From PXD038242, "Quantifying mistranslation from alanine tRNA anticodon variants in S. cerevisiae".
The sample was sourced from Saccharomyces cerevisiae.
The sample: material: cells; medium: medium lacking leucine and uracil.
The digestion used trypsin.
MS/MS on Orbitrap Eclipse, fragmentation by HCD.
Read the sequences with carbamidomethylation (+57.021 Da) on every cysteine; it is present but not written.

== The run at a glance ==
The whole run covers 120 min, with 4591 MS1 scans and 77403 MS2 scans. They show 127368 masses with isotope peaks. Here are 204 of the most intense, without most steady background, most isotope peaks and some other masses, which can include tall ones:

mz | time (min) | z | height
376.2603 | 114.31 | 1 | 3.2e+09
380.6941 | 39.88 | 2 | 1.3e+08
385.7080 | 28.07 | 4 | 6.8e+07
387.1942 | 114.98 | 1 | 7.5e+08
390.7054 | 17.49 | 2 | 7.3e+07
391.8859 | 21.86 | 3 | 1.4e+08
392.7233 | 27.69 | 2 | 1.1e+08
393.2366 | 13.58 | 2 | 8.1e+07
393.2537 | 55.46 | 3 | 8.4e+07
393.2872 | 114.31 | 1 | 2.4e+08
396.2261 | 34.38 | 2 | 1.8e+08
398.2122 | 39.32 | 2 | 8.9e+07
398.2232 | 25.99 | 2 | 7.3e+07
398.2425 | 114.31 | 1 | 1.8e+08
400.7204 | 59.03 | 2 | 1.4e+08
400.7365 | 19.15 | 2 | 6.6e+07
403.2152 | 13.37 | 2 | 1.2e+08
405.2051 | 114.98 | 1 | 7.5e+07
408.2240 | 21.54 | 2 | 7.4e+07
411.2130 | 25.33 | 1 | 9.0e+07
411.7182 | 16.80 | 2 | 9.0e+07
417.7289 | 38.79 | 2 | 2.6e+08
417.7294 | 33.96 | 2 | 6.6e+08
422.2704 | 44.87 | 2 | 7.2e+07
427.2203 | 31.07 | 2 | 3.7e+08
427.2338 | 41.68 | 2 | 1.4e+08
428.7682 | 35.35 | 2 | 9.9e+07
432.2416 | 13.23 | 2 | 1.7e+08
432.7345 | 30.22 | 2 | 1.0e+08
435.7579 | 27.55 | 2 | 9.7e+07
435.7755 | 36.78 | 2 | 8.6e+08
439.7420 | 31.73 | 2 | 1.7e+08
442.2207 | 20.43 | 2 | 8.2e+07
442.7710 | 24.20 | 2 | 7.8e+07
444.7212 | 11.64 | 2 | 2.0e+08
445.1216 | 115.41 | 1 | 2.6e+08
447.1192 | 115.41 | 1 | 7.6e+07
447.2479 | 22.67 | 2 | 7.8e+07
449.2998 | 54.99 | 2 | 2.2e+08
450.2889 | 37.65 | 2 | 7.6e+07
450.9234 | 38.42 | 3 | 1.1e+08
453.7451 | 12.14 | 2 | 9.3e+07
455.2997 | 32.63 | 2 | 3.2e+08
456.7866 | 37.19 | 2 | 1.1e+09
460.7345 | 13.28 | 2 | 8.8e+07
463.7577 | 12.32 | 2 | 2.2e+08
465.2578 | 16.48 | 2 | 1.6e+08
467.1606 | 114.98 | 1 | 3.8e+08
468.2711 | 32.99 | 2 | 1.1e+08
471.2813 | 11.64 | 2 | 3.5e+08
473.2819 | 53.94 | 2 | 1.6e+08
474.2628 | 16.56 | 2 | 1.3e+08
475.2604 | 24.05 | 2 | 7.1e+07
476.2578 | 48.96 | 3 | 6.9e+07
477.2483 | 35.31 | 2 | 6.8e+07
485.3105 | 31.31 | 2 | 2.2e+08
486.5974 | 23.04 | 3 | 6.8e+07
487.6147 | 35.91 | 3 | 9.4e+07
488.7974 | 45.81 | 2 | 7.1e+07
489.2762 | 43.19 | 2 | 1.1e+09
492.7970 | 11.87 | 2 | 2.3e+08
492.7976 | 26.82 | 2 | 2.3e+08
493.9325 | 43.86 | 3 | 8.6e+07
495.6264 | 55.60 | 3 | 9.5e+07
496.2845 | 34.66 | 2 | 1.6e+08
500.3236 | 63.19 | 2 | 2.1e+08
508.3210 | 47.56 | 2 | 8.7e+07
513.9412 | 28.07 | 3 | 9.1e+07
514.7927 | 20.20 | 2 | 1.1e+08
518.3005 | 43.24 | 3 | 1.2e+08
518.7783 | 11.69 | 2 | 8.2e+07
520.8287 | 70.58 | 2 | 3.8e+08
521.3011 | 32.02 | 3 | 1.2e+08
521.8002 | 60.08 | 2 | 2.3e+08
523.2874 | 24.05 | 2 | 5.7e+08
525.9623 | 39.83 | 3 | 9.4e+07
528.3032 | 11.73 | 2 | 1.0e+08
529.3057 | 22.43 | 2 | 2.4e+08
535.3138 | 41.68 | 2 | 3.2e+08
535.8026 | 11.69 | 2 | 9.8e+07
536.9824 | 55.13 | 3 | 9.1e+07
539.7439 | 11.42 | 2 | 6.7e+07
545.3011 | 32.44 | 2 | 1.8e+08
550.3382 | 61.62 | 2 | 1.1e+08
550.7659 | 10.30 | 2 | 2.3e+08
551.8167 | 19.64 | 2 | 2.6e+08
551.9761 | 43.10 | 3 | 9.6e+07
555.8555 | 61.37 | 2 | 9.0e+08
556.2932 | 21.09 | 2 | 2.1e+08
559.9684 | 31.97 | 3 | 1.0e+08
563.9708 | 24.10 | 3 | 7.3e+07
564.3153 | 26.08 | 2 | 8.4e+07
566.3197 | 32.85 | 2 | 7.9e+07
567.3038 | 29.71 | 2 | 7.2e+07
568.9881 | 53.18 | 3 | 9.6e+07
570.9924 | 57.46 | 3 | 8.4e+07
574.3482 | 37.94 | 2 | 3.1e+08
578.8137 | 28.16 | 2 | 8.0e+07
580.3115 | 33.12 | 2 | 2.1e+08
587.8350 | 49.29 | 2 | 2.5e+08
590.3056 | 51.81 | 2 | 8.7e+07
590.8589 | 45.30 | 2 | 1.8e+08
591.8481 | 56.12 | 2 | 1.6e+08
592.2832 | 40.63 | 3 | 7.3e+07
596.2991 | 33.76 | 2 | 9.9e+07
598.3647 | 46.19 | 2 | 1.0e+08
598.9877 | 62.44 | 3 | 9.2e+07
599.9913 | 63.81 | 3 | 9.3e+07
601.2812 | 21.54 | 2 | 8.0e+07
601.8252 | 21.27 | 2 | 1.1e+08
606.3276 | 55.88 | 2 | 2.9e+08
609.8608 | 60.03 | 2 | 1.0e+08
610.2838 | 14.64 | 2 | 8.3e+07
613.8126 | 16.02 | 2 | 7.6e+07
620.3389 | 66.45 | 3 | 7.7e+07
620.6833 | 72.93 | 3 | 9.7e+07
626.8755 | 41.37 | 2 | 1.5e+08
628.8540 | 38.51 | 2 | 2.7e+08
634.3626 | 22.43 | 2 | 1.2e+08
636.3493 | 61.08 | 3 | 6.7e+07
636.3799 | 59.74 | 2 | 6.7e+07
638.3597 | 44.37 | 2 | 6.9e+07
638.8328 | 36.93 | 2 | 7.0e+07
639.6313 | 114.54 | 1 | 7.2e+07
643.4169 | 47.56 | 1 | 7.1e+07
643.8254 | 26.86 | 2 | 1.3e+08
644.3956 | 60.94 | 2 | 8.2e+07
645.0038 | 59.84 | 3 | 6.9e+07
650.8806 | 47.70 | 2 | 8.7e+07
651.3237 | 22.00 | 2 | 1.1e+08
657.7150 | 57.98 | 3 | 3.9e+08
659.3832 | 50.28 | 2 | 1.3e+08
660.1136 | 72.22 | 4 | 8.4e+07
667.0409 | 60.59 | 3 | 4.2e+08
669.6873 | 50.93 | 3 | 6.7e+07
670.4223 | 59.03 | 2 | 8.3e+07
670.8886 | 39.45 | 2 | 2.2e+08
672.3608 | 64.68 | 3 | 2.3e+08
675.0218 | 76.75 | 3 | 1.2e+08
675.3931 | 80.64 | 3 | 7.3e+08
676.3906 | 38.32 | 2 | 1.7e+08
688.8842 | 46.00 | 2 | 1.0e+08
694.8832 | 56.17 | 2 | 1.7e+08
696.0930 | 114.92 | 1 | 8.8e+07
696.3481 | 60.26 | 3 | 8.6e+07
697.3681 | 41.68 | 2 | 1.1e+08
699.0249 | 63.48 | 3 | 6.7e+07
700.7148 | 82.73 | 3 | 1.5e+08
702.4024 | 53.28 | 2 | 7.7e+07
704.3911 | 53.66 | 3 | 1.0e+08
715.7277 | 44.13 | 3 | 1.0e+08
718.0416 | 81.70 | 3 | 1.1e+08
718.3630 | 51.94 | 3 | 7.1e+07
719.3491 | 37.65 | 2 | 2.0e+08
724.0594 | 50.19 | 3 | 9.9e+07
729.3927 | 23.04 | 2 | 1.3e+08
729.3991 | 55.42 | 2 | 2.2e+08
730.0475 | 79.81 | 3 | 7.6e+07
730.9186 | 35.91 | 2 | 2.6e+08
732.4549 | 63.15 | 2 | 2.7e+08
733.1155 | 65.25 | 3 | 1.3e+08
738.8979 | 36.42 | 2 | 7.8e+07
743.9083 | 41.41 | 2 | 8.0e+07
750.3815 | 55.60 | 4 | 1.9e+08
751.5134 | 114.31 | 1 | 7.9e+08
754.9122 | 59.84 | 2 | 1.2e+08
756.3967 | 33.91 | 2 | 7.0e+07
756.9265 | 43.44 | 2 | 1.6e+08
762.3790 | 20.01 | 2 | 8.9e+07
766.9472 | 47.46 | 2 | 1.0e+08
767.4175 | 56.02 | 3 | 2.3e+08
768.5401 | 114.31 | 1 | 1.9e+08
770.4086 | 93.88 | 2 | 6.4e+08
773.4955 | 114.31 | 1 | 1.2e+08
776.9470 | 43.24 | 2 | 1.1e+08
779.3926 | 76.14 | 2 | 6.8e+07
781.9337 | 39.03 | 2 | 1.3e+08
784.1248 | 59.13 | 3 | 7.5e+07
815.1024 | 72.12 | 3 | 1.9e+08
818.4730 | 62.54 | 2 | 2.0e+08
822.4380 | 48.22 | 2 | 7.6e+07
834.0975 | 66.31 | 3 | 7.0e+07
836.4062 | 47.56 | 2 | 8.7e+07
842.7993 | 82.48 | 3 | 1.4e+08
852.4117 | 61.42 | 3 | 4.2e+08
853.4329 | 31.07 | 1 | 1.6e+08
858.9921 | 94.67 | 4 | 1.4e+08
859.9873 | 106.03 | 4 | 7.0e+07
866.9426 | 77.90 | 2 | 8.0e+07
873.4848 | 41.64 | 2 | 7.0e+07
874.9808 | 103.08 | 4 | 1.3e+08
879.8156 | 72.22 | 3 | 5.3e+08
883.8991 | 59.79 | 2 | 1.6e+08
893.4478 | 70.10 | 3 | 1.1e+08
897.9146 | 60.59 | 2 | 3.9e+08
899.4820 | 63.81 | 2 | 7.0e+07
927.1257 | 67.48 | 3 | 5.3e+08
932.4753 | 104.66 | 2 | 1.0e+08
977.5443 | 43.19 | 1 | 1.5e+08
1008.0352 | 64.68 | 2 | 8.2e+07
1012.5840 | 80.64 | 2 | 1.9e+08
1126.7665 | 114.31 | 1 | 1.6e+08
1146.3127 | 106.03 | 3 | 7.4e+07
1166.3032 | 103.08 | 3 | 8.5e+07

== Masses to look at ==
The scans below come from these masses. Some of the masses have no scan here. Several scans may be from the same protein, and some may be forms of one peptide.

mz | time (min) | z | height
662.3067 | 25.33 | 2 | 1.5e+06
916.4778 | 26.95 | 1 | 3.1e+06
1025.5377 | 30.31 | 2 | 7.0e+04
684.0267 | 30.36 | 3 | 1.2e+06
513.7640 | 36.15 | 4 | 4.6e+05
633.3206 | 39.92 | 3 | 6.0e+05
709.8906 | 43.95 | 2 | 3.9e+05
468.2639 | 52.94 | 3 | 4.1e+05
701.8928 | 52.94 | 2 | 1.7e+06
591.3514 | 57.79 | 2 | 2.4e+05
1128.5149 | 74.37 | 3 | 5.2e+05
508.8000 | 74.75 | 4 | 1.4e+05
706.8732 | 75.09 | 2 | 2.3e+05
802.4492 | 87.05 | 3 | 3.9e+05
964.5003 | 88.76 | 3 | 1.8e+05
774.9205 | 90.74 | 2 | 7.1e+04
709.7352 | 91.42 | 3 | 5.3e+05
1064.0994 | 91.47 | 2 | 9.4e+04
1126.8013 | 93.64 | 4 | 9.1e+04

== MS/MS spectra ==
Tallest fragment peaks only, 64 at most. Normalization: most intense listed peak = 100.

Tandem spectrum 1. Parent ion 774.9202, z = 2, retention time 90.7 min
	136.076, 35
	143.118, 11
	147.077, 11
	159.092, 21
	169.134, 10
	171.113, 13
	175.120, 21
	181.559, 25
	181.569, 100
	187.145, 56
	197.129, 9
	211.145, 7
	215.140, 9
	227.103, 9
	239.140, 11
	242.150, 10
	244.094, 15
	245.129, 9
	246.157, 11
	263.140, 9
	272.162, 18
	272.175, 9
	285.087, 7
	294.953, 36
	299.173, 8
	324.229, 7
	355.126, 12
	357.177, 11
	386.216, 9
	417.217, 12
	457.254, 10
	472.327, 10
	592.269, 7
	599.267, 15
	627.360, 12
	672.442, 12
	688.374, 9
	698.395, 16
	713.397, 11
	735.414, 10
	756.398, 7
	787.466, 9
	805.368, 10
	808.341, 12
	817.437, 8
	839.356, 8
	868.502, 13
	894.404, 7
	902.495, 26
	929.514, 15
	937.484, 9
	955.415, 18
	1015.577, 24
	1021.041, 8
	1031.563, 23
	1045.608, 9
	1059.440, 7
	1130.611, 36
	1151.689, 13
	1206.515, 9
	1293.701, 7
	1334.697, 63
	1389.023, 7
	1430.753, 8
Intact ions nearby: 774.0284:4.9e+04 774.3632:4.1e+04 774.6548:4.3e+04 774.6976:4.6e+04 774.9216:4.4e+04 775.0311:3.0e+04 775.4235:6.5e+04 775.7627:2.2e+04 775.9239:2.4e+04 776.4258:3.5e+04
Matched peaks:
| m/z | ion |
|---|---|
| 175.120 | y1 |
| 472.327 | y4 |
| 672.442 | y6 |
| 787.466 | y7 |
| 902.495 | y8 |
| 1015.577 | y9 |
| 1130.611 | y10 |
| 1334.697 | y12 |
| 215.140 | b2 |
| 272.162 | b3 |
| 1430.753 | y13-17 |
| 197.129 | b2-18 |
| 187.145 | a2 |
Suggested sequence: TLGFDLDDSIALLR
Chance of being right: 0.99

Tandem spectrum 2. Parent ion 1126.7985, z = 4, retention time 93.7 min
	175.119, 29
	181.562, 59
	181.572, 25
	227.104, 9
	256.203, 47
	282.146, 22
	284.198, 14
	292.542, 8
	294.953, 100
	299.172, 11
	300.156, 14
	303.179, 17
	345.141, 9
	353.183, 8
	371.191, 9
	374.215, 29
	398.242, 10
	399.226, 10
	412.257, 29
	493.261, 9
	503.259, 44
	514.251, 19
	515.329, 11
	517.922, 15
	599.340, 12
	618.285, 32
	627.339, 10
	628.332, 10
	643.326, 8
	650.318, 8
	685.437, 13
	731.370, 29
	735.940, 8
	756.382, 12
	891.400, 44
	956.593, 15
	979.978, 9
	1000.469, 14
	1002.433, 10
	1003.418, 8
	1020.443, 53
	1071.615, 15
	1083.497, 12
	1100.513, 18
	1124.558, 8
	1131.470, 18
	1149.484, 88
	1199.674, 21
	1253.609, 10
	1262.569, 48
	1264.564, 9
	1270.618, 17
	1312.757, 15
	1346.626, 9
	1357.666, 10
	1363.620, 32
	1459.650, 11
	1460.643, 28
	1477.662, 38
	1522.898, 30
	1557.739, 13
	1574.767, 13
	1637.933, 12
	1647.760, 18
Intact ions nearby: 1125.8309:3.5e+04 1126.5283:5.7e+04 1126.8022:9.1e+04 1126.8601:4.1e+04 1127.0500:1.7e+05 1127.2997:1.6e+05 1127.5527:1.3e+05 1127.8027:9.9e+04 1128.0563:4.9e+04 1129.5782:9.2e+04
Matched peaks: no ion series assigned
Suggested sequence: not identified

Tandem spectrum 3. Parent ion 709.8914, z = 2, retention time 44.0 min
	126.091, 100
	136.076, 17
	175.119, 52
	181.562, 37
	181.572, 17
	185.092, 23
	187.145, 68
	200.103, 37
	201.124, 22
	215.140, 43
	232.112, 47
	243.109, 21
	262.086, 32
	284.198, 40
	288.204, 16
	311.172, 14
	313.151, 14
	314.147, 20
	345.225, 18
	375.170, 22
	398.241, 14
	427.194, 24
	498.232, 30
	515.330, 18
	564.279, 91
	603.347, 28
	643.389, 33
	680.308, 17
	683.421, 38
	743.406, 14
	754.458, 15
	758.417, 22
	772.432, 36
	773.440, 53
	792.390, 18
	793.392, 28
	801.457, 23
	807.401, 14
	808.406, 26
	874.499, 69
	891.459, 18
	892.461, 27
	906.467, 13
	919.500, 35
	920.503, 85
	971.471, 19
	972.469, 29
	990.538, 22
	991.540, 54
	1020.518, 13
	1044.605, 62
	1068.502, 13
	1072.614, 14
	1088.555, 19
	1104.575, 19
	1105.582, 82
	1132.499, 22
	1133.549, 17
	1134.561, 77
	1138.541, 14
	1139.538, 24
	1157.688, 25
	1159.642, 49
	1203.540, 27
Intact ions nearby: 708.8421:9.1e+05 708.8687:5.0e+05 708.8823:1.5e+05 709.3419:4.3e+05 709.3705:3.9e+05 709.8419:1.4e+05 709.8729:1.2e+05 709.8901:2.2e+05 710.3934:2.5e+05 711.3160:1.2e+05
Matched peaks:
| m/z | ion |
|---|---|
| 175.119 | y1 |
| 288.204 | y2 |
| 603.347 | y5 |
| 874.499 | y7 |
| 1044.605 | y8 |
| 1157.688 | y9 |
| 262.086 | b2 |
| 375.170 | b3 |
| 311.172 | b3-64 |
| 126.091 | imm. K(ac)-17 |
Suggested sequence: M[Oxidation]NLK[Acetyl]TK[Acetyl]SVELR
Chance of being right: 0.90

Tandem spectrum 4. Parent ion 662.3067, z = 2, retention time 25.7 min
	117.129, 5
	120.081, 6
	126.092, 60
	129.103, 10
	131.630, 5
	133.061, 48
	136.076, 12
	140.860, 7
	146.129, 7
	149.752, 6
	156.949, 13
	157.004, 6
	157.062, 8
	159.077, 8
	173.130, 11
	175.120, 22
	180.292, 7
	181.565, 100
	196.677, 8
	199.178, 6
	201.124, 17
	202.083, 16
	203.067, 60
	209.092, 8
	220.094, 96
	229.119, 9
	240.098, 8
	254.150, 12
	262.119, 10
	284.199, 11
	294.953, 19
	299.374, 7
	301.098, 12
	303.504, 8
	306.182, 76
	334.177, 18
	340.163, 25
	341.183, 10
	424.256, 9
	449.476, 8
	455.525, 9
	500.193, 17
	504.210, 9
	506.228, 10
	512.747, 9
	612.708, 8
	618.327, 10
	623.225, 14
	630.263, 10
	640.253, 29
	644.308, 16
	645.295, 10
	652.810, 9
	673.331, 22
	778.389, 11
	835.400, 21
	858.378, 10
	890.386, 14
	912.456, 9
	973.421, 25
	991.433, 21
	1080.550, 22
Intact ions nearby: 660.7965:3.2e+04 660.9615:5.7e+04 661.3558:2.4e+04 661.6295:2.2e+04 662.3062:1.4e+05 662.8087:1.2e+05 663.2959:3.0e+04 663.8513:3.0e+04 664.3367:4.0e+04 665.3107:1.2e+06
Matched peaks:
| m/z | ion |
|---|---|
| 133.061 | y1 |
| 220.094 | y2 |
| 334.177 | b2 |
| 673.331 | b5 |
| 890.386 | b7 |
| 991.433 | b8 |
| 202.083 | y2-18 |
| 203.067 | y2-17 |
| 973.421 | b8-18 |
| 306.182 | a2 |
| 340.163 | internal PNQ |
| 500.193 | internal PNQC |
| 126.092 | imm. K(ac)-17 |
| 136.076 | imm. Y |
Suggested sequence: K[Acetyl]YPNQCGTISN
Chance of being right: 0.98

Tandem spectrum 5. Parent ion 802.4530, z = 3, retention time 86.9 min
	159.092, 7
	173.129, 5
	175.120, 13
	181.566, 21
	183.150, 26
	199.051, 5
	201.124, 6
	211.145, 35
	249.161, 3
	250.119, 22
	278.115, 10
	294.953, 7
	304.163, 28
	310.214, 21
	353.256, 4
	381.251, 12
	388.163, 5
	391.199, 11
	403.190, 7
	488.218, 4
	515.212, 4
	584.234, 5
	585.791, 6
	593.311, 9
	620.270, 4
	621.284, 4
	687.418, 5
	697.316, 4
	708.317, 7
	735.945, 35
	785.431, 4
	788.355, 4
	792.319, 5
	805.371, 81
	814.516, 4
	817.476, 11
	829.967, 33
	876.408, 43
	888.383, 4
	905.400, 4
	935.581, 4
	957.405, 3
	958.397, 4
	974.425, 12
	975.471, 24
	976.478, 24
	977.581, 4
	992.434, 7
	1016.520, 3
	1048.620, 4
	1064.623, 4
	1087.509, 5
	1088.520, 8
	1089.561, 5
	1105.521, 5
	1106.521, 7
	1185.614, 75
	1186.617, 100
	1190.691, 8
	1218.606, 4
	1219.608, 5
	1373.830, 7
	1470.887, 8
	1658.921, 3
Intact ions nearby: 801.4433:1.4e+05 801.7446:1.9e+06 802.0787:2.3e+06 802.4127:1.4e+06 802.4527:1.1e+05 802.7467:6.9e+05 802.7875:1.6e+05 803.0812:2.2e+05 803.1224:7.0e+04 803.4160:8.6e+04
Matched peaks:
| m/z | ion |
|---|---|
| 175.120 | y1 |
| 935.581 | y7 |
| 1064.623 | y8 |
| 1373.830 | y11 |
| 687.418 | y11^2+ |
| 1470.887 | y12 |
| 735.945 | y12^2+ |
| 817.476 | y13^2+ |
| 388.163 | b3 |
| 159.092 | imm. W |
Suggested sequence: NSWTK[Acetyl]IYPPLVEHLK[Acetyl]LQVR
Chance of being right: 0.40
Next best: other (prob. 0.60)

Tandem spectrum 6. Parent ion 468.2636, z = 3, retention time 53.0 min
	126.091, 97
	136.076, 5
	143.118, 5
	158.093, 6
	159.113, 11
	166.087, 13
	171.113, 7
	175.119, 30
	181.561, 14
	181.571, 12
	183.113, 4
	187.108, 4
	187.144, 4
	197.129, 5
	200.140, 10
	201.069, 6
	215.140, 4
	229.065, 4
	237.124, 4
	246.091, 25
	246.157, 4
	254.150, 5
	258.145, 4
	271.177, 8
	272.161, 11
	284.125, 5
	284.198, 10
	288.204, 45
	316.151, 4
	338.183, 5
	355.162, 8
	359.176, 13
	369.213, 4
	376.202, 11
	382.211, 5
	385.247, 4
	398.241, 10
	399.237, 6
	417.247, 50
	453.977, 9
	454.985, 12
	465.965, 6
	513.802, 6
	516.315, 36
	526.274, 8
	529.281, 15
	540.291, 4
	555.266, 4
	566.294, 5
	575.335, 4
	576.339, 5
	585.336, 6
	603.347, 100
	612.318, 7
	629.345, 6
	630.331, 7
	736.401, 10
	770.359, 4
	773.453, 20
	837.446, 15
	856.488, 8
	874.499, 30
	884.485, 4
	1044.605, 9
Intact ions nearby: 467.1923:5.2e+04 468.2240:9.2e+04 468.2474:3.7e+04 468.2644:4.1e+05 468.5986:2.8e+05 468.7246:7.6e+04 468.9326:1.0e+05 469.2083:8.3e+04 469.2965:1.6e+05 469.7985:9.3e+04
Against scan 3, this peptide measures about 16.00 Da lighter. Recurring here: scan 3's y1, y2, y5, y7 and y8. Shifted by that mass: that scan's b2 to 246.091, b3 to 359.176.
Matched peaks:
| m/z | ion |
|---|---|
| 175.119 | y1 |
| 288.204 | y2 |
| 417.247 | y3 |
| 516.315 | y4 |
| 603.347 | y5 |
| 773.453 | y6 |
| 874.499 | y7 |
| 1044.605 | y8 |
| 246.091 | b2 |
| 359.176 | b3 |
| 529.281 | b4 |
| 630.331 | b5 |
| 158.093 | y1-17 |
| 271.177 | y2-17 |
| 399.237 | y3-18 |
| 585.336 | y5-18 |
| 856.488 | y7-18 |
| 513.802 | y8-18^2+ |
| 229.065 | b2-17 |
| 612.318 | b5-18 |
| 159.113 | internal SV-28 |
| 187.108 | internal SV |
| 254.150 | internal K[Acetyl]T-18 |
| 258.145 | internal K[Acetyl]S |
| 272.161 | internal K[Acetyl]T |
| 284.198 | internal LK[Acetyl] |
| 316.151 | internal SVE |
| 385.247 | internal LK[Acetyl]T |
| 398.241 | internal NLK[Acetyl] |
| 126.091 | imm. K(ac)-17 |
| 143.118 | imm. K(ac) |
Suggested sequence: MNLK[Acetyl]TK[Acetyl]SVELR
Chance of being right: 0.90

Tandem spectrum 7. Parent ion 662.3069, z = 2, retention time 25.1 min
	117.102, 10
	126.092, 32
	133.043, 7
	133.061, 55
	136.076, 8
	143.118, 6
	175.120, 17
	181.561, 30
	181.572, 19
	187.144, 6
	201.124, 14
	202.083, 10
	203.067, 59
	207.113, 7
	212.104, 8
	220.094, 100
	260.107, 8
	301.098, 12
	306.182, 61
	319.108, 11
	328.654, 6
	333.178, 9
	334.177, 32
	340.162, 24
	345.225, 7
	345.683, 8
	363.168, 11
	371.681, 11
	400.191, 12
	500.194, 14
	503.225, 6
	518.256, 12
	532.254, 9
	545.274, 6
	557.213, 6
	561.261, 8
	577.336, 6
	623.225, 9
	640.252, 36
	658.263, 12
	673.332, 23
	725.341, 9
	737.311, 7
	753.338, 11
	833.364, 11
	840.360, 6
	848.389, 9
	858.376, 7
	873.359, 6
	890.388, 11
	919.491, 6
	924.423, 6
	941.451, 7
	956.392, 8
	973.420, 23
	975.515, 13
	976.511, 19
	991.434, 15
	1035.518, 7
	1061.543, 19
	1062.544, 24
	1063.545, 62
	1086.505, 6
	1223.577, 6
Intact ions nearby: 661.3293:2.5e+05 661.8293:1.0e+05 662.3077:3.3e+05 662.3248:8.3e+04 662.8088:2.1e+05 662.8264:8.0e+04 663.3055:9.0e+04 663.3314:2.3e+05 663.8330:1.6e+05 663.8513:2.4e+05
The same precursor as scan 4. Shared peaks include scan 4's b2, b5, b7, b8, y1 and y2.
Matched peaks:
| m/z | ion |
|---|---|
| 133.061 | y1 |
| 220.094 | y2 |
| 333.178 | y3 |
| 334.177 | b2 |
| 545.274 | b4 |
| 673.332 | b5 |
| 833.364 | b6 |
| 890.388 | b7 |
| 991.434 | b8 |
| 202.083 | y2-18 |
| 203.067 | y2-17 |
| 328.654 | b5-17^2+ |
| 873.359 | b7-17 |
| 973.420 | b8-18 |
| 1086.505 | b9-18 |
| 143.118 | a1 |
| 306.182 | a2 |
| 201.124 | internal IS |
| 212.104 | internal PN |
| 301.098 | internal CGT-18 |
| 319.108 | internal CGT |
| 340.162 | internal PNQ |
| 500.194 | internal PNQC |
| 503.225 | internal YPNQ |
| 557.213 | internal PNQCG |
| 658.263 | internal PNQCGT |
| 126.092 | imm. K(ac)-17 |
| 133.043 | imm. C(cam) |
| 136.076 | imm. Y |
Suggested sequence: K[Acetyl]YPNQCGTISN
Chance of being right: 0.95

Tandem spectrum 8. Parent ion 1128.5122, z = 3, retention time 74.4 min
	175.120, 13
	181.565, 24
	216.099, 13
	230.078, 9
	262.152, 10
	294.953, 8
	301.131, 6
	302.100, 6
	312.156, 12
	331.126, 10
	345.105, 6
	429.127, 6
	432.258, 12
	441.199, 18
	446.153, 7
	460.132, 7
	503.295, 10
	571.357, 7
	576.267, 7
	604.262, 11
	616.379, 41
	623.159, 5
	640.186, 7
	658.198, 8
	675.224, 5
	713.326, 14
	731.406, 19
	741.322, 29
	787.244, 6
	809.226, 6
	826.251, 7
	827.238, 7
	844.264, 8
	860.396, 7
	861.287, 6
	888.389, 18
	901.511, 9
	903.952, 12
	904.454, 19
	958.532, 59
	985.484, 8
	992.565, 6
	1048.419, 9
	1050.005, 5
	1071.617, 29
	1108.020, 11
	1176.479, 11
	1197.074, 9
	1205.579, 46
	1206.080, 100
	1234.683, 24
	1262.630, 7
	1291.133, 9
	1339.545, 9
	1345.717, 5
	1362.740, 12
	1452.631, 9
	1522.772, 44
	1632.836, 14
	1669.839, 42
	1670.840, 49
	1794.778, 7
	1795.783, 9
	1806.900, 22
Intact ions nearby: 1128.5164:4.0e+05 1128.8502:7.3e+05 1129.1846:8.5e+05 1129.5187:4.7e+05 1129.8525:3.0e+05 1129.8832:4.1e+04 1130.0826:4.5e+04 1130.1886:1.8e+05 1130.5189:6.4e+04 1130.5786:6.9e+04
Matched peaks:
| m/z | ion |
|---|---|
| 175.120 | y1 |
| 262.152 | y2 |
| 432.258 | y3 |
| 503.295 | y4 |
| 616.379 | y5 |
| 731.406 | y6 |
| 901.511 | y7 |
| 958.532 | y8 |
| 1071.617 | y9 |
| 1234.683 | y10 |
| 1362.740 | y11 |
| 1522.772 | y12 |
| 1669.839 | y13 |
| 1806.900 | y14 |
| 903.952 | y14^2+ |
| 985.484 | y15^2+ |
| 1050.005 | y16^2+ |
| 1205.579 | y19^2+ |
| 216.099 | b2 |
| 331.126 | b3 |
| 446.153 | b4 |
| 675.224 | b6 |
| 861.287 | b8 |
| 1345.717 | y11-17 |
| 1197.074 | y19-17^2+ |
| 429.127 | b4-17 |
| 658.198 | b6-17 |
| 787.244 | b7-17 |
| 844.264 | b8-17 |
| 230.078 | internal ND |
| 301.131 | internal YH |
| 302.100 | internal DEG |
| 312.156 | internal PVD |
| 345.105 | internal NDD |
| 441.199 | internal PVDE |
| 460.132 | internal DDND |
| 604.262 | internal PVDEY |
| 741.322 | internal PVDEYH |
| 904.454 | y14^2+ 13C |
| 1206.080 | y19^2+ 13C |
| 1670.840 | y13 13C |
Suggested sequence: TNDDNDEGIPVDEYHFCQYLGK[Acetyl]DLAK[Acetyl]SR
Chance of being right: 0.90

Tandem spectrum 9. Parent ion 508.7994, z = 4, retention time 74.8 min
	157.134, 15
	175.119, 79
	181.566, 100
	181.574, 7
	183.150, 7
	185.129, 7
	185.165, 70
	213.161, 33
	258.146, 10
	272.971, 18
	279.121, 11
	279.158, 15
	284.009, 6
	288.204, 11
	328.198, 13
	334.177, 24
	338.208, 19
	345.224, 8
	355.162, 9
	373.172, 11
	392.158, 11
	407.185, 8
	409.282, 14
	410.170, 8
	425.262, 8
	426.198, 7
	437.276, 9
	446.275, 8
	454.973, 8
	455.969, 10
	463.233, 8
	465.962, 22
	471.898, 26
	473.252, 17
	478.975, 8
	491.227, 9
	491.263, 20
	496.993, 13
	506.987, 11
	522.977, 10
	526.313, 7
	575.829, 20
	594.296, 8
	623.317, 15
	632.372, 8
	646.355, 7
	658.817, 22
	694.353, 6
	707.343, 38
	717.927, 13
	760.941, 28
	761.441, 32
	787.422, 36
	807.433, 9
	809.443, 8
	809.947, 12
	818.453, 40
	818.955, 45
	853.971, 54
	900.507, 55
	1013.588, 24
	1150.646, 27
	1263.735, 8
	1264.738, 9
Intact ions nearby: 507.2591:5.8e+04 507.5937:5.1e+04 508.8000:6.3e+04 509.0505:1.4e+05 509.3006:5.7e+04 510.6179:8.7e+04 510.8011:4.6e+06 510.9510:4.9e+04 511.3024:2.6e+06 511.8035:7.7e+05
Matched peaks:
| m/z | ion |
|---|---|
| 175.119 | y1 |
| 288.204 | y2 |
| 425.262 | y3 |
| 526.313 | y4 |
| 787.422 | y7 |
| 900.507 | y8 |
| 1013.588 | y9 |
| 1150.646 | y10 |
| 575.829 | y10^2+ |
| 1263.735 | y11 |
| 632.372 | y11^2+ |
| 760.941 | y13^2+ |
| 818.453 | y14^2+ |
| 853.971 | y15^2+ |
| 213.161 | b2 |
| 809.443 | y14-18^2+ |
| 809.947 | y14-17^2+ |
| 185.165 | a2 |
| 157.134 | internal LA-28 |
| 185.129 | internal LA |
| 258.146 | internal SK[Acetyl] |
| 355.162 | internal DSK[Acetyl]-18 |
| 373.172 | internal DSK[Acetyl] |
| 761.441 | y13^2+ 13C |
| 818.955 | y14^2+ 13C |
| 1264.738 | y11 13C |
Suggested sequence: IVLADSK[Acetyl]IHILGGFTHIR
Chance of being right: 0.99

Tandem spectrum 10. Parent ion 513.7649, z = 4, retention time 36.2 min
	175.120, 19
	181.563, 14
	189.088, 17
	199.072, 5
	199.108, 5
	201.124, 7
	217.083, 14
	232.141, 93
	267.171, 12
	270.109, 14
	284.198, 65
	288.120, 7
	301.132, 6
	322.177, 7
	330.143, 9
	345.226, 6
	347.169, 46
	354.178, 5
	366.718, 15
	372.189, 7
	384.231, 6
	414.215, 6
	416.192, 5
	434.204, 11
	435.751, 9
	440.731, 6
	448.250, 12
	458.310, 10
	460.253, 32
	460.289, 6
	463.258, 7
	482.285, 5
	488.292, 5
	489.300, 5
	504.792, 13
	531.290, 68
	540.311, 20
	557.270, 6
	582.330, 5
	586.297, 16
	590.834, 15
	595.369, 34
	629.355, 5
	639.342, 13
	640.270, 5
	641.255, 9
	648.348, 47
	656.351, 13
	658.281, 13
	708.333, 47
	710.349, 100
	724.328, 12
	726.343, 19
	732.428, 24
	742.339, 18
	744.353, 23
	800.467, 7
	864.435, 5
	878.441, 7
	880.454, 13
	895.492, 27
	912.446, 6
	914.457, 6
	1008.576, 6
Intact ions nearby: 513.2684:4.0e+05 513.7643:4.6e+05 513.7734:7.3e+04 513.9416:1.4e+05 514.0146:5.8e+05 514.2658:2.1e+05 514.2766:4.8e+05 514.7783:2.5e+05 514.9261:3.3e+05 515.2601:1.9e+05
Matched peaks:
| m/z | ion |
|---|---|
| 175.120 | y1 |
| 458.310 | y3 |
| 595.369 | y4 |
| 732.428 | y5 |
| 366.718 | y5^2+ |
| 895.492 | y6 |
| 448.250 | y6^2+ |
| 1008.576 | y7 |
| 504.792 | y7^2+ |
| 540.311 | y8^2+ |
| 590.834 | y9^2+ |
| 648.348 | y10^2+ |
| 372.189 | b3 |
| 301.132 | b5^2+ |
| 658.281 | b6 |
| 639.342 | y10-18^2+ |
| 354.178 | b3-18 |
| 640.270 | b6-18 |
| 641.255 | b6-17 |
| 270.109 | internal DTA-18 |
| 288.120 | internal DTA |
| 414.215 | internal IYH |
Suggested sequence: NSK[Acetyl]NDGVDTAIYHHK[Acetyl]LR
Chance of being right: 0.80
Next best: other (prob. 0.20)

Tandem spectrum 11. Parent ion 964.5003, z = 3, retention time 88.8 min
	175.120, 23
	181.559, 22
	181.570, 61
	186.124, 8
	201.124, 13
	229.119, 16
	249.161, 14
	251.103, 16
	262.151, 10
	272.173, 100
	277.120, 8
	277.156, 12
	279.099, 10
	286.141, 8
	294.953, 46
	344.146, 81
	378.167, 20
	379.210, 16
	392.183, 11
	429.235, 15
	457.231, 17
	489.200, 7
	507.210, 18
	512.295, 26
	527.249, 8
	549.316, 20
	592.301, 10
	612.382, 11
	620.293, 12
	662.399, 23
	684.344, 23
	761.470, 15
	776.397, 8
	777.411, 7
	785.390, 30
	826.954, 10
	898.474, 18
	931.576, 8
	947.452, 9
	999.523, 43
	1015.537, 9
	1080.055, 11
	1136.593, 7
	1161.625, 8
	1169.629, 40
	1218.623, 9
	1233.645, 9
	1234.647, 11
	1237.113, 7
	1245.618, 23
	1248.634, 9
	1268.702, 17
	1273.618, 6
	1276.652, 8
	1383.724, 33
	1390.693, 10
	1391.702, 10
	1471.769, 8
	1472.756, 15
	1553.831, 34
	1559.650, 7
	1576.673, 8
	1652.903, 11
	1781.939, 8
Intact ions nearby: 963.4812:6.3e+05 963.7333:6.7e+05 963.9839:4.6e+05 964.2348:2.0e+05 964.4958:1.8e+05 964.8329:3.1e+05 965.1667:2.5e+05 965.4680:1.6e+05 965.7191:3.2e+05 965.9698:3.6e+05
Matched peaks:
| m/z | ion |
|---|---|
| 175.120 | y1 |
| 262.151 | y2 |
| 512.295 | y4 |
| 684.344 | y6 |
| 785.390 | y7 |
| 898.474 | y8 |
| 999.523 | y9 |
| 1169.629 | y10 |
| 1268.702 | y11 |
| 1383.724 | y12 |
| 1553.831 | y13 |
| 1652.903 | y14 |
| 826.954 | y14^2+ |
| 1781.939 | y15 |
| 1015.537 | y17^2+ |
| 1080.055 | y18^2+ |
| 1136.593 | y19^2+ |
| 229.119 | b2 |
| 344.146 | b3 |
| 457.231 | b4 |
| 620.293 | b5 |
| 201.124 | a2 |
| 429.235 | a4 |
| 592.301 | a5 |
| 249.161 | internal LY-28 |
| 277.120 | internal FE |
| 277.156 | internal LY |
| 286.141 | internal K[Acetyl]D |
| 378.167 | internal ETF |
| 392.183 | internal DLY |
| 507.210 | internal DDLY |
Suggested sequence: LDDLYIETFEVK[Acetyl]DVK[Acetyl]TLTGDHLSR
Chance of being right: 0.90

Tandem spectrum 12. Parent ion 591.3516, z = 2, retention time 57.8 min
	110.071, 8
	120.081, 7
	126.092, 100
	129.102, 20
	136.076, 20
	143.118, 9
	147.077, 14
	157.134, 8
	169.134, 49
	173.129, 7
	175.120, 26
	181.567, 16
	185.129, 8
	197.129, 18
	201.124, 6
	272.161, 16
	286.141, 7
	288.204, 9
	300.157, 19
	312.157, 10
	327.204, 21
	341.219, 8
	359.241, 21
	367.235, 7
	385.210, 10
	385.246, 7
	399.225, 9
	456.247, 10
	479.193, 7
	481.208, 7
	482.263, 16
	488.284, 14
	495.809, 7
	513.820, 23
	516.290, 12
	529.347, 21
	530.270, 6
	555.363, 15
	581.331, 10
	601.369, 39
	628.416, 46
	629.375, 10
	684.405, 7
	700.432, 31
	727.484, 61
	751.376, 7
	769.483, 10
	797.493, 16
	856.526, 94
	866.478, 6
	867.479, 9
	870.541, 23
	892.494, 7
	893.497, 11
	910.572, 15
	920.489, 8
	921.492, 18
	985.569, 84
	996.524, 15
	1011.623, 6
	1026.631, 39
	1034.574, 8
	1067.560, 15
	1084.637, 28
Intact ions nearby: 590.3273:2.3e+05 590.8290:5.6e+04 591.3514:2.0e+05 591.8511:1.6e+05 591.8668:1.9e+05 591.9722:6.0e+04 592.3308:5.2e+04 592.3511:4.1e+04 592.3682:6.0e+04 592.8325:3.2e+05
Matched peaks:
| m/z | ion |
|---|---|
| 175.120 | y1 |
| 288.204 | y2 |
| 359.241 | y3 |
| 488.284 | y4 |
| 601.369 | y5 |
| 700.432 | y6 |
| 870.541 | y7 |
| 985.569 | y8 |
| 1084.637 | y9 |
| 197.129 | b2 |
| 312.157 | b3 |
| 482.263 | b4 |
| 581.331 | b5 |
| 169.134 | a2 |
| 385.210 | internal VDK[Acetyl] |
| 126.092 | imm. K(ac)-17 |
| 143.118 | imm. K(ac) |
Suggested sequence: PVDK[Acetyl]VIEALR
Chance of being right: 0.99

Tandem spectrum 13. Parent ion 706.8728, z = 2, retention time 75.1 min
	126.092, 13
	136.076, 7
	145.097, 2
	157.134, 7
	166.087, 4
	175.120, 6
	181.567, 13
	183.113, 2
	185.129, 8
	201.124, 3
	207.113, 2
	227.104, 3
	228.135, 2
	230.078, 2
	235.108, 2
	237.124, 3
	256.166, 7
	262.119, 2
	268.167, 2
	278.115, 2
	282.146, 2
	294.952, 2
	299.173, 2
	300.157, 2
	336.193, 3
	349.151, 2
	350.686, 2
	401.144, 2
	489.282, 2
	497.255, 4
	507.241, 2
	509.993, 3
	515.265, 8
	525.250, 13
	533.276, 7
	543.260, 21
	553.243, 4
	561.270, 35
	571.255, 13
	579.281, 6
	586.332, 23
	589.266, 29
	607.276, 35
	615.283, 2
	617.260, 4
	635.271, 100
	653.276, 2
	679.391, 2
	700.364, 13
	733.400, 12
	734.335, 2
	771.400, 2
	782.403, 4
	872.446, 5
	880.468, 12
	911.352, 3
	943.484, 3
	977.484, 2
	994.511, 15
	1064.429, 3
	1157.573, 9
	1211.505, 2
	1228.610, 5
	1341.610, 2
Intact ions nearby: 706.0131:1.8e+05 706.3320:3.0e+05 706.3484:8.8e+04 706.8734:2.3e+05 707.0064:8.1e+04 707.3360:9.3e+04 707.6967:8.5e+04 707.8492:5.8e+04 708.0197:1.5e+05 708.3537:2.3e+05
Matched peaks:
| m/z | ion |
|---|---|
| 175.120 | y1 |
| 489.282 | y4 |
| 586.332 | y5 |
| 733.400 | y6 |
| 880.468 | y7 |
| 994.511 | y8 |
| 1157.573 | y9 |
| 1228.610 | y10 |
| 185.129 | b2 |
| 256.166 | b3 |
| 533.276 | b5 |
| 977.484 | y8-17 |
| 515.265 | b5-18 |
| 157.134 | a2 |
| 349.151 | internal AYN |
| 136.076 | imm. Y |
Suggested sequence: ALAYNFFPSLNR
Chance of being right: 0.99

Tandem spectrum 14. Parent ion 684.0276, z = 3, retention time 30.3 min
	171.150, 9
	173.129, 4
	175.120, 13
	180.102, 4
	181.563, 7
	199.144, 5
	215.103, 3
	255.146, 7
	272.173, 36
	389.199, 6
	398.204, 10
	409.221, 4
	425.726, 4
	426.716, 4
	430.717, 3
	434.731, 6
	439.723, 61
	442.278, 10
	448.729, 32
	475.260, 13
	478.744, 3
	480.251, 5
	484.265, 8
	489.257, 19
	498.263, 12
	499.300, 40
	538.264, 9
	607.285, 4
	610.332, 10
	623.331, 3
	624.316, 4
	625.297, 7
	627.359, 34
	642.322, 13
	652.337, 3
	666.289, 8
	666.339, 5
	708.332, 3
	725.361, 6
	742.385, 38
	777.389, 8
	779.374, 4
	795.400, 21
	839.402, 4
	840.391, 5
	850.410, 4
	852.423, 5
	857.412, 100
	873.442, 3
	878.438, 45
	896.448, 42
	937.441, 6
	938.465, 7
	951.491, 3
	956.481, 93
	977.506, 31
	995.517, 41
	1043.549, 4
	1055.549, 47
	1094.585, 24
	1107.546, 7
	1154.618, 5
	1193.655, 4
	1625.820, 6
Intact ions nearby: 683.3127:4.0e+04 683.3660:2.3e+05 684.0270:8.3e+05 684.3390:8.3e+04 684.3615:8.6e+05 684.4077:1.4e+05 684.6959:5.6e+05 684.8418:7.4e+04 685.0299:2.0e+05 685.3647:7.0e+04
Matched peaks:
| m/z | ion |
|---|---|
| 175.120 | y1 |
| 272.173 | y2 |
| 442.278 | y3 |
| 499.300 | y4 |
| 627.359 | y5 |
| 742.385 | y6 |
| 857.412 | y7 |
| 956.481 | y8 |
| 478.744 | y8^2+ |
| 1055.549 | y9 |
| 1154.618 | y10 |
| 409.221 | b3 |
| 538.264 | b4 |
| 625.297 | b5 |
| 795.400 | b6 |
| 398.204 | b6^2+ |
| 896.448 | b7 |
| 448.729 | b7^2+ |
| 995.517 | b8 |
| 498.263 | b8^2+ |
| 1094.585 | b9 |
| 1193.655 | b10 |
| 255.146 | y2-17 |
| 610.332 | y5-17 |
| 725.361 | y6-17 |
| 839.402 | y7-18 |
| 840.391 | y7-17 |
| 607.285 | b5-18 |
| 777.389 | b6-18 |
| 389.199 | b6-18^2+ |
| 878.438 | b7-18 |
| 439.723 | b7-18^2+ |
| 977.506 | b8-18 |
| 489.257 | b8-18^2+ |
| 171.150 | internal VV-28 |
| 199.144 | internal VV |
| 215.103 | internal VD |
Suggested sequence: K[Acetyl]THESK[Acetyl]TVVVDDQGK[Acetyl]PR
Chance of being right: 0.90

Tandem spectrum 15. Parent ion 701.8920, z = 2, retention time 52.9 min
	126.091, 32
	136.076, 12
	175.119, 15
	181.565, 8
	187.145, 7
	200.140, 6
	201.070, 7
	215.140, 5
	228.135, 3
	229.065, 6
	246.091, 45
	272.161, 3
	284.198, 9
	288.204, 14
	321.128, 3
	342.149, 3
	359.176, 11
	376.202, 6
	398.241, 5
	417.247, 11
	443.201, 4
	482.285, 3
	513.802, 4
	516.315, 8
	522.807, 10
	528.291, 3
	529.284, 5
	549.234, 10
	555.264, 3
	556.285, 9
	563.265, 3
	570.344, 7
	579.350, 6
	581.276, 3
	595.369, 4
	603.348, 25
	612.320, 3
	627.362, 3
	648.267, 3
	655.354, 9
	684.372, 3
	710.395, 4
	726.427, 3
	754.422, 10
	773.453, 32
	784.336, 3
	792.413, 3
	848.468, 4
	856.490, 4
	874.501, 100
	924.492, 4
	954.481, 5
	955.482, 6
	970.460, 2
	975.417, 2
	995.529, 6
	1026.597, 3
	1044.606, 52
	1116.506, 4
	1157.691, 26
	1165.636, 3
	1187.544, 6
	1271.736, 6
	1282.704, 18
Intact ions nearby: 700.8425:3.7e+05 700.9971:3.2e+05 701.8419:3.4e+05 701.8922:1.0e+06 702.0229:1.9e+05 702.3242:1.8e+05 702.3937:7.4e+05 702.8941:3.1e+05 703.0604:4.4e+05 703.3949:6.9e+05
Same neutral mass as scan 6, at another charge and at about the same time. Recurring here: scan 6's y1, y2, y3, y4, y5, y6, y7 and y8.
Matched peaks:
| m/z | ion |
|---|---|
| 175.119 | y1 |
| 288.204 | y2 |
| 417.247 | y3 |
| 516.315 | y4 |
| 603.348 | y5 |
| 773.453 | y6 |
| 874.501 | y7 |
| 1044.606 | y8 |
| 522.807 | y8^2+ |
| 1157.691 | y9 |
| 579.350 | y9^2+ |
| 1271.736 | y10 |
| 246.091 | b2 |
| 359.176 | b3 |
| 529.284 | b4 |
| 856.490 | y7-18 |
| 1026.597 | y8-18 |
| 513.802 | y8-18^2+ |
| 570.344 | y9-18^2+ |
| 627.362 | y10-18^2+ |
| 229.065 | b2-17 |
| 342.149 | b3-17 |
| 612.320 | b5-18 |
| 200.140 | internal NL-28 |
| 228.135 | internal NL |
| 272.161 | internal K[Acetyl]T |
| 284.198 | internal LK[Acetyl] |
| 398.241 | internal NLK[Acetyl] |
| 126.091 | imm. K(ac)-17 |
Suggested sequence: MNLK[Acetyl]TK[Acetyl]SVELR
Chance of being right: 0.90

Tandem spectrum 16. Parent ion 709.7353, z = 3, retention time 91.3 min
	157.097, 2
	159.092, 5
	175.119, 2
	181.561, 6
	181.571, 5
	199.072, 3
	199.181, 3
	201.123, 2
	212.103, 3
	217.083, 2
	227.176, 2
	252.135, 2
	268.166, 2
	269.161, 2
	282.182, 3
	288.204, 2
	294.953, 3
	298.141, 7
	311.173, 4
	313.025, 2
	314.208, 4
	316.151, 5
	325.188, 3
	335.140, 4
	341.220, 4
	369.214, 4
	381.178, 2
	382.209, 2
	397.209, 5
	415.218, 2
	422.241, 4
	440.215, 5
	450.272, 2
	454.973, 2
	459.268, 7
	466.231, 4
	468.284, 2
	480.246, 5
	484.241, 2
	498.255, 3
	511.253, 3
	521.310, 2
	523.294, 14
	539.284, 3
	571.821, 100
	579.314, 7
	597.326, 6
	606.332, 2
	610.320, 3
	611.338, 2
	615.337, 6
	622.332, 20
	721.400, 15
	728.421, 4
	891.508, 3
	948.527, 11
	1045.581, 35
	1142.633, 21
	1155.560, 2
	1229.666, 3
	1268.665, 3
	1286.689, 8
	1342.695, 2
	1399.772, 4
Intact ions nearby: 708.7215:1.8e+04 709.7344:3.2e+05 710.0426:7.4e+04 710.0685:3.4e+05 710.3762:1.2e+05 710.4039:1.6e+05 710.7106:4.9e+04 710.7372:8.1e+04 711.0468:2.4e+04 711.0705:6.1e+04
Matched peaks:
| m/z | ion |
|---|---|
| 175.119 | y1 |
| 288.204 | y2 |
| 459.268 | y4 |
| 622.332 | y5 |
| 721.400 | y6 |
| 891.508 | y7 |
| 948.527 | y8 |
| 1045.581 | y9 |
| 523.294 | y9^2+ |
| 1142.633 | y10 |
| 571.821 | y10^2+ |
| 1229.666 | y11 |
| 1286.689 | y12 |
| 1399.772 | y13 |
| 217.083 | b2 |
| 316.151 | b3 |
| 415.218 | b4 |
| 615.337 | b6 |
| 728.421 | b7 |
| 606.332 | y11-18^2+ |
| 199.072 | b2-18 |
| 298.141 | b3-18 |
| 397.209 | b4-18 |
| 484.241 | b5-18 |
| 597.326 | b6-18 |
| 199.181 | internal LI-28 |
| 201.123 | internal SL |
| 227.176 | internal LI |
| 252.135 | internal PPG |
| 314.208 | internal SLI |
| 325.188 | internal PGK[Acetyl] |
| 422.241 | internal PPGK[Acetyl] |
| 521.310 | internal PPGK[Acetyl]V |
Suggested sequence: ESVVSLILGSPPGK[Acetyl]VYGNLR
Chance of being right: 0.99

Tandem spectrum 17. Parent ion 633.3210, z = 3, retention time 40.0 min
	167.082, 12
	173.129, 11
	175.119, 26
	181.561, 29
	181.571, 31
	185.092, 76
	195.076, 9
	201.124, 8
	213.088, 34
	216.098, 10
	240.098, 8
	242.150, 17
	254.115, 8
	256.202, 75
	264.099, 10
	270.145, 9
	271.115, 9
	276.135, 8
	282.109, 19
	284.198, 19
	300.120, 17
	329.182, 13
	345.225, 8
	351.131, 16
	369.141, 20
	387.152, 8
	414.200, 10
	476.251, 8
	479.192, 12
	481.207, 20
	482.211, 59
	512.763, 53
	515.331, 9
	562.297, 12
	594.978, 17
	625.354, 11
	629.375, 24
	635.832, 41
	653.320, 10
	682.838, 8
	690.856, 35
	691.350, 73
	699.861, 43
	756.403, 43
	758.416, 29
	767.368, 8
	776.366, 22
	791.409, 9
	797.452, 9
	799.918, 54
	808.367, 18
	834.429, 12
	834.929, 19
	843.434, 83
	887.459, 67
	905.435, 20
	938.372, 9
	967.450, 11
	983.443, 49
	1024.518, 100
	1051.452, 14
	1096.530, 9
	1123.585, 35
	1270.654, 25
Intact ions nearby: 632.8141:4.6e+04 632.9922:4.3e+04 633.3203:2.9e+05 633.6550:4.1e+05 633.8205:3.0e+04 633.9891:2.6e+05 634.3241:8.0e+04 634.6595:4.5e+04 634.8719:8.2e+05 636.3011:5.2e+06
Matched peaks:
| m/z | ion |
|---|---|
| 175.119 | y1 |
| 345.225 | y2 |
| 515.331 | y3 |
| 629.375 | y4 |
| 758.416 | y5 |
| 887.459 | y6 |
| 1024.518 | y7 |
| 512.763 | y7^2+ |
| 1123.585 | y8 |
| 562.297 | y8^2+ |
| 1270.654 | y9 |
| 635.832 | y9^2+ |
| 699.861 | y10^2+ |
| 756.403 | y11^2+ |
| 799.918 | y12^2+ |
| 843.434 | y13^2+ |
| 594.978 | y14^3+ |
| 213.088 | b2 |
| 300.120 | b3 |
| 387.152 | b4 |
| 690.856 | y10-18^2+ |
| 691.350 | y10-17^2+ |
| 791.409 | y12-17^2+ |
| 834.429 | y13-18^2+ |
| 834.929 | y13-17^2+ |
| 195.076 | b2-18 |
| 282.109 | b3-18 |
| 369.141 | b4-18 |
| 185.092 | a2 |
| 173.129 | internal SI-28 |
| 201.124 | internal SI |
| 242.150 | internal IQ |
| 276.135 | internal QF |
| 329.182 | internal SIQ |
| 414.200 | internal ENK[Acetyl] |
| 476.251 | internal SIQF |
Suggested sequence: DPSSIQFVHEENK[Acetyl]K[Acetyl]R
Chance of being right: 0.85
Next best: other (prob. 0.15)

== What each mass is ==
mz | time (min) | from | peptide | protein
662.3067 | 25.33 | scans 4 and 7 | K[Acetyl]YPNQCGTISN | EXG1
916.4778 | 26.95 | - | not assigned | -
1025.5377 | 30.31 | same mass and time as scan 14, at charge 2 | K[Acetyl]THESK[Acetyl]TVVVDDQGK[Acetyl]PR | PNO1
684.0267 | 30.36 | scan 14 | K[Acetyl]THESK[Acetyl]TVVVDDQGK[Acetyl]PR | PNO1
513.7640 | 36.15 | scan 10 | NSK[Acetyl]NDGVDTAIYHHK[Acetyl]LR (uncertain) | DST1, if the peptide is right
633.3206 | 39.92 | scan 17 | DPSSIQFVHEENK[Acetyl]K[Acetyl]R | EXG1
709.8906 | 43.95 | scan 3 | M[Oxidation]NLK[Acetyl]TK[Acetyl]SVELR | PNO1
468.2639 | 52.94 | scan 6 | MNLK[Acetyl]TK[Acetyl]SVELR | PNO1
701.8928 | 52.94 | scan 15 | MNLK[Acetyl]TK[Acetyl]SVELR | PNO1
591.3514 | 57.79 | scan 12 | PVDK[Acetyl]VIEALR | LHP1
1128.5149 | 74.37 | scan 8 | TNDDNDEGIPVDEYHFCQYLGK[Acetyl]DLAK[Acetyl]SR | EXG1
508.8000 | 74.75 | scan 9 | IVLADSK[Acetyl]IHILGGFTHIR | PNO1
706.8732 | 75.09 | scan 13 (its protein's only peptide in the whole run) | ALAYNFFPSLNR | PLB3 (rests on one peptide)
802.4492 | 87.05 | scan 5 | NSWTK[Acetyl]IYPPLVEHLK[Acetyl]LQVR (only a guess) | PNO1, if the peptide is right
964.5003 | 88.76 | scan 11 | LDDLYIETFEVK[Acetyl]DVK[Acetyl]TLTGDHLSR | PNO1
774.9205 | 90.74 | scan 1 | TLGFDLDDSIALLR | PNO1
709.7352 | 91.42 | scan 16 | ESVVSLILGSPPGK[Acetyl]VYGNLR | PNO1
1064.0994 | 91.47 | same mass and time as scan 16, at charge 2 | ESVVSLILGSPPGK[Acetyl]VYGNLR | PNO1
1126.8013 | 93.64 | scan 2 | not assigned | -

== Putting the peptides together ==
- Scans 1, 3, 6, 9, 11, 14, 15 and 16: 6 peptides of Pre-rRNA-processing protein PNO1 (PNO1, Q99216). These scans cover residues 64-80, 130-140, 163-200, 224-241 and 245-264 of its 274 residues. Scan 5 may belong here too.
- Scans 4, 7, 8 and 17: 3 peptides of Glucan 1,3-beta-glucosidase I/II (EXG1, P23776). These scans cover residues 26-40, 78-105 and 438-448 of its 448 residues.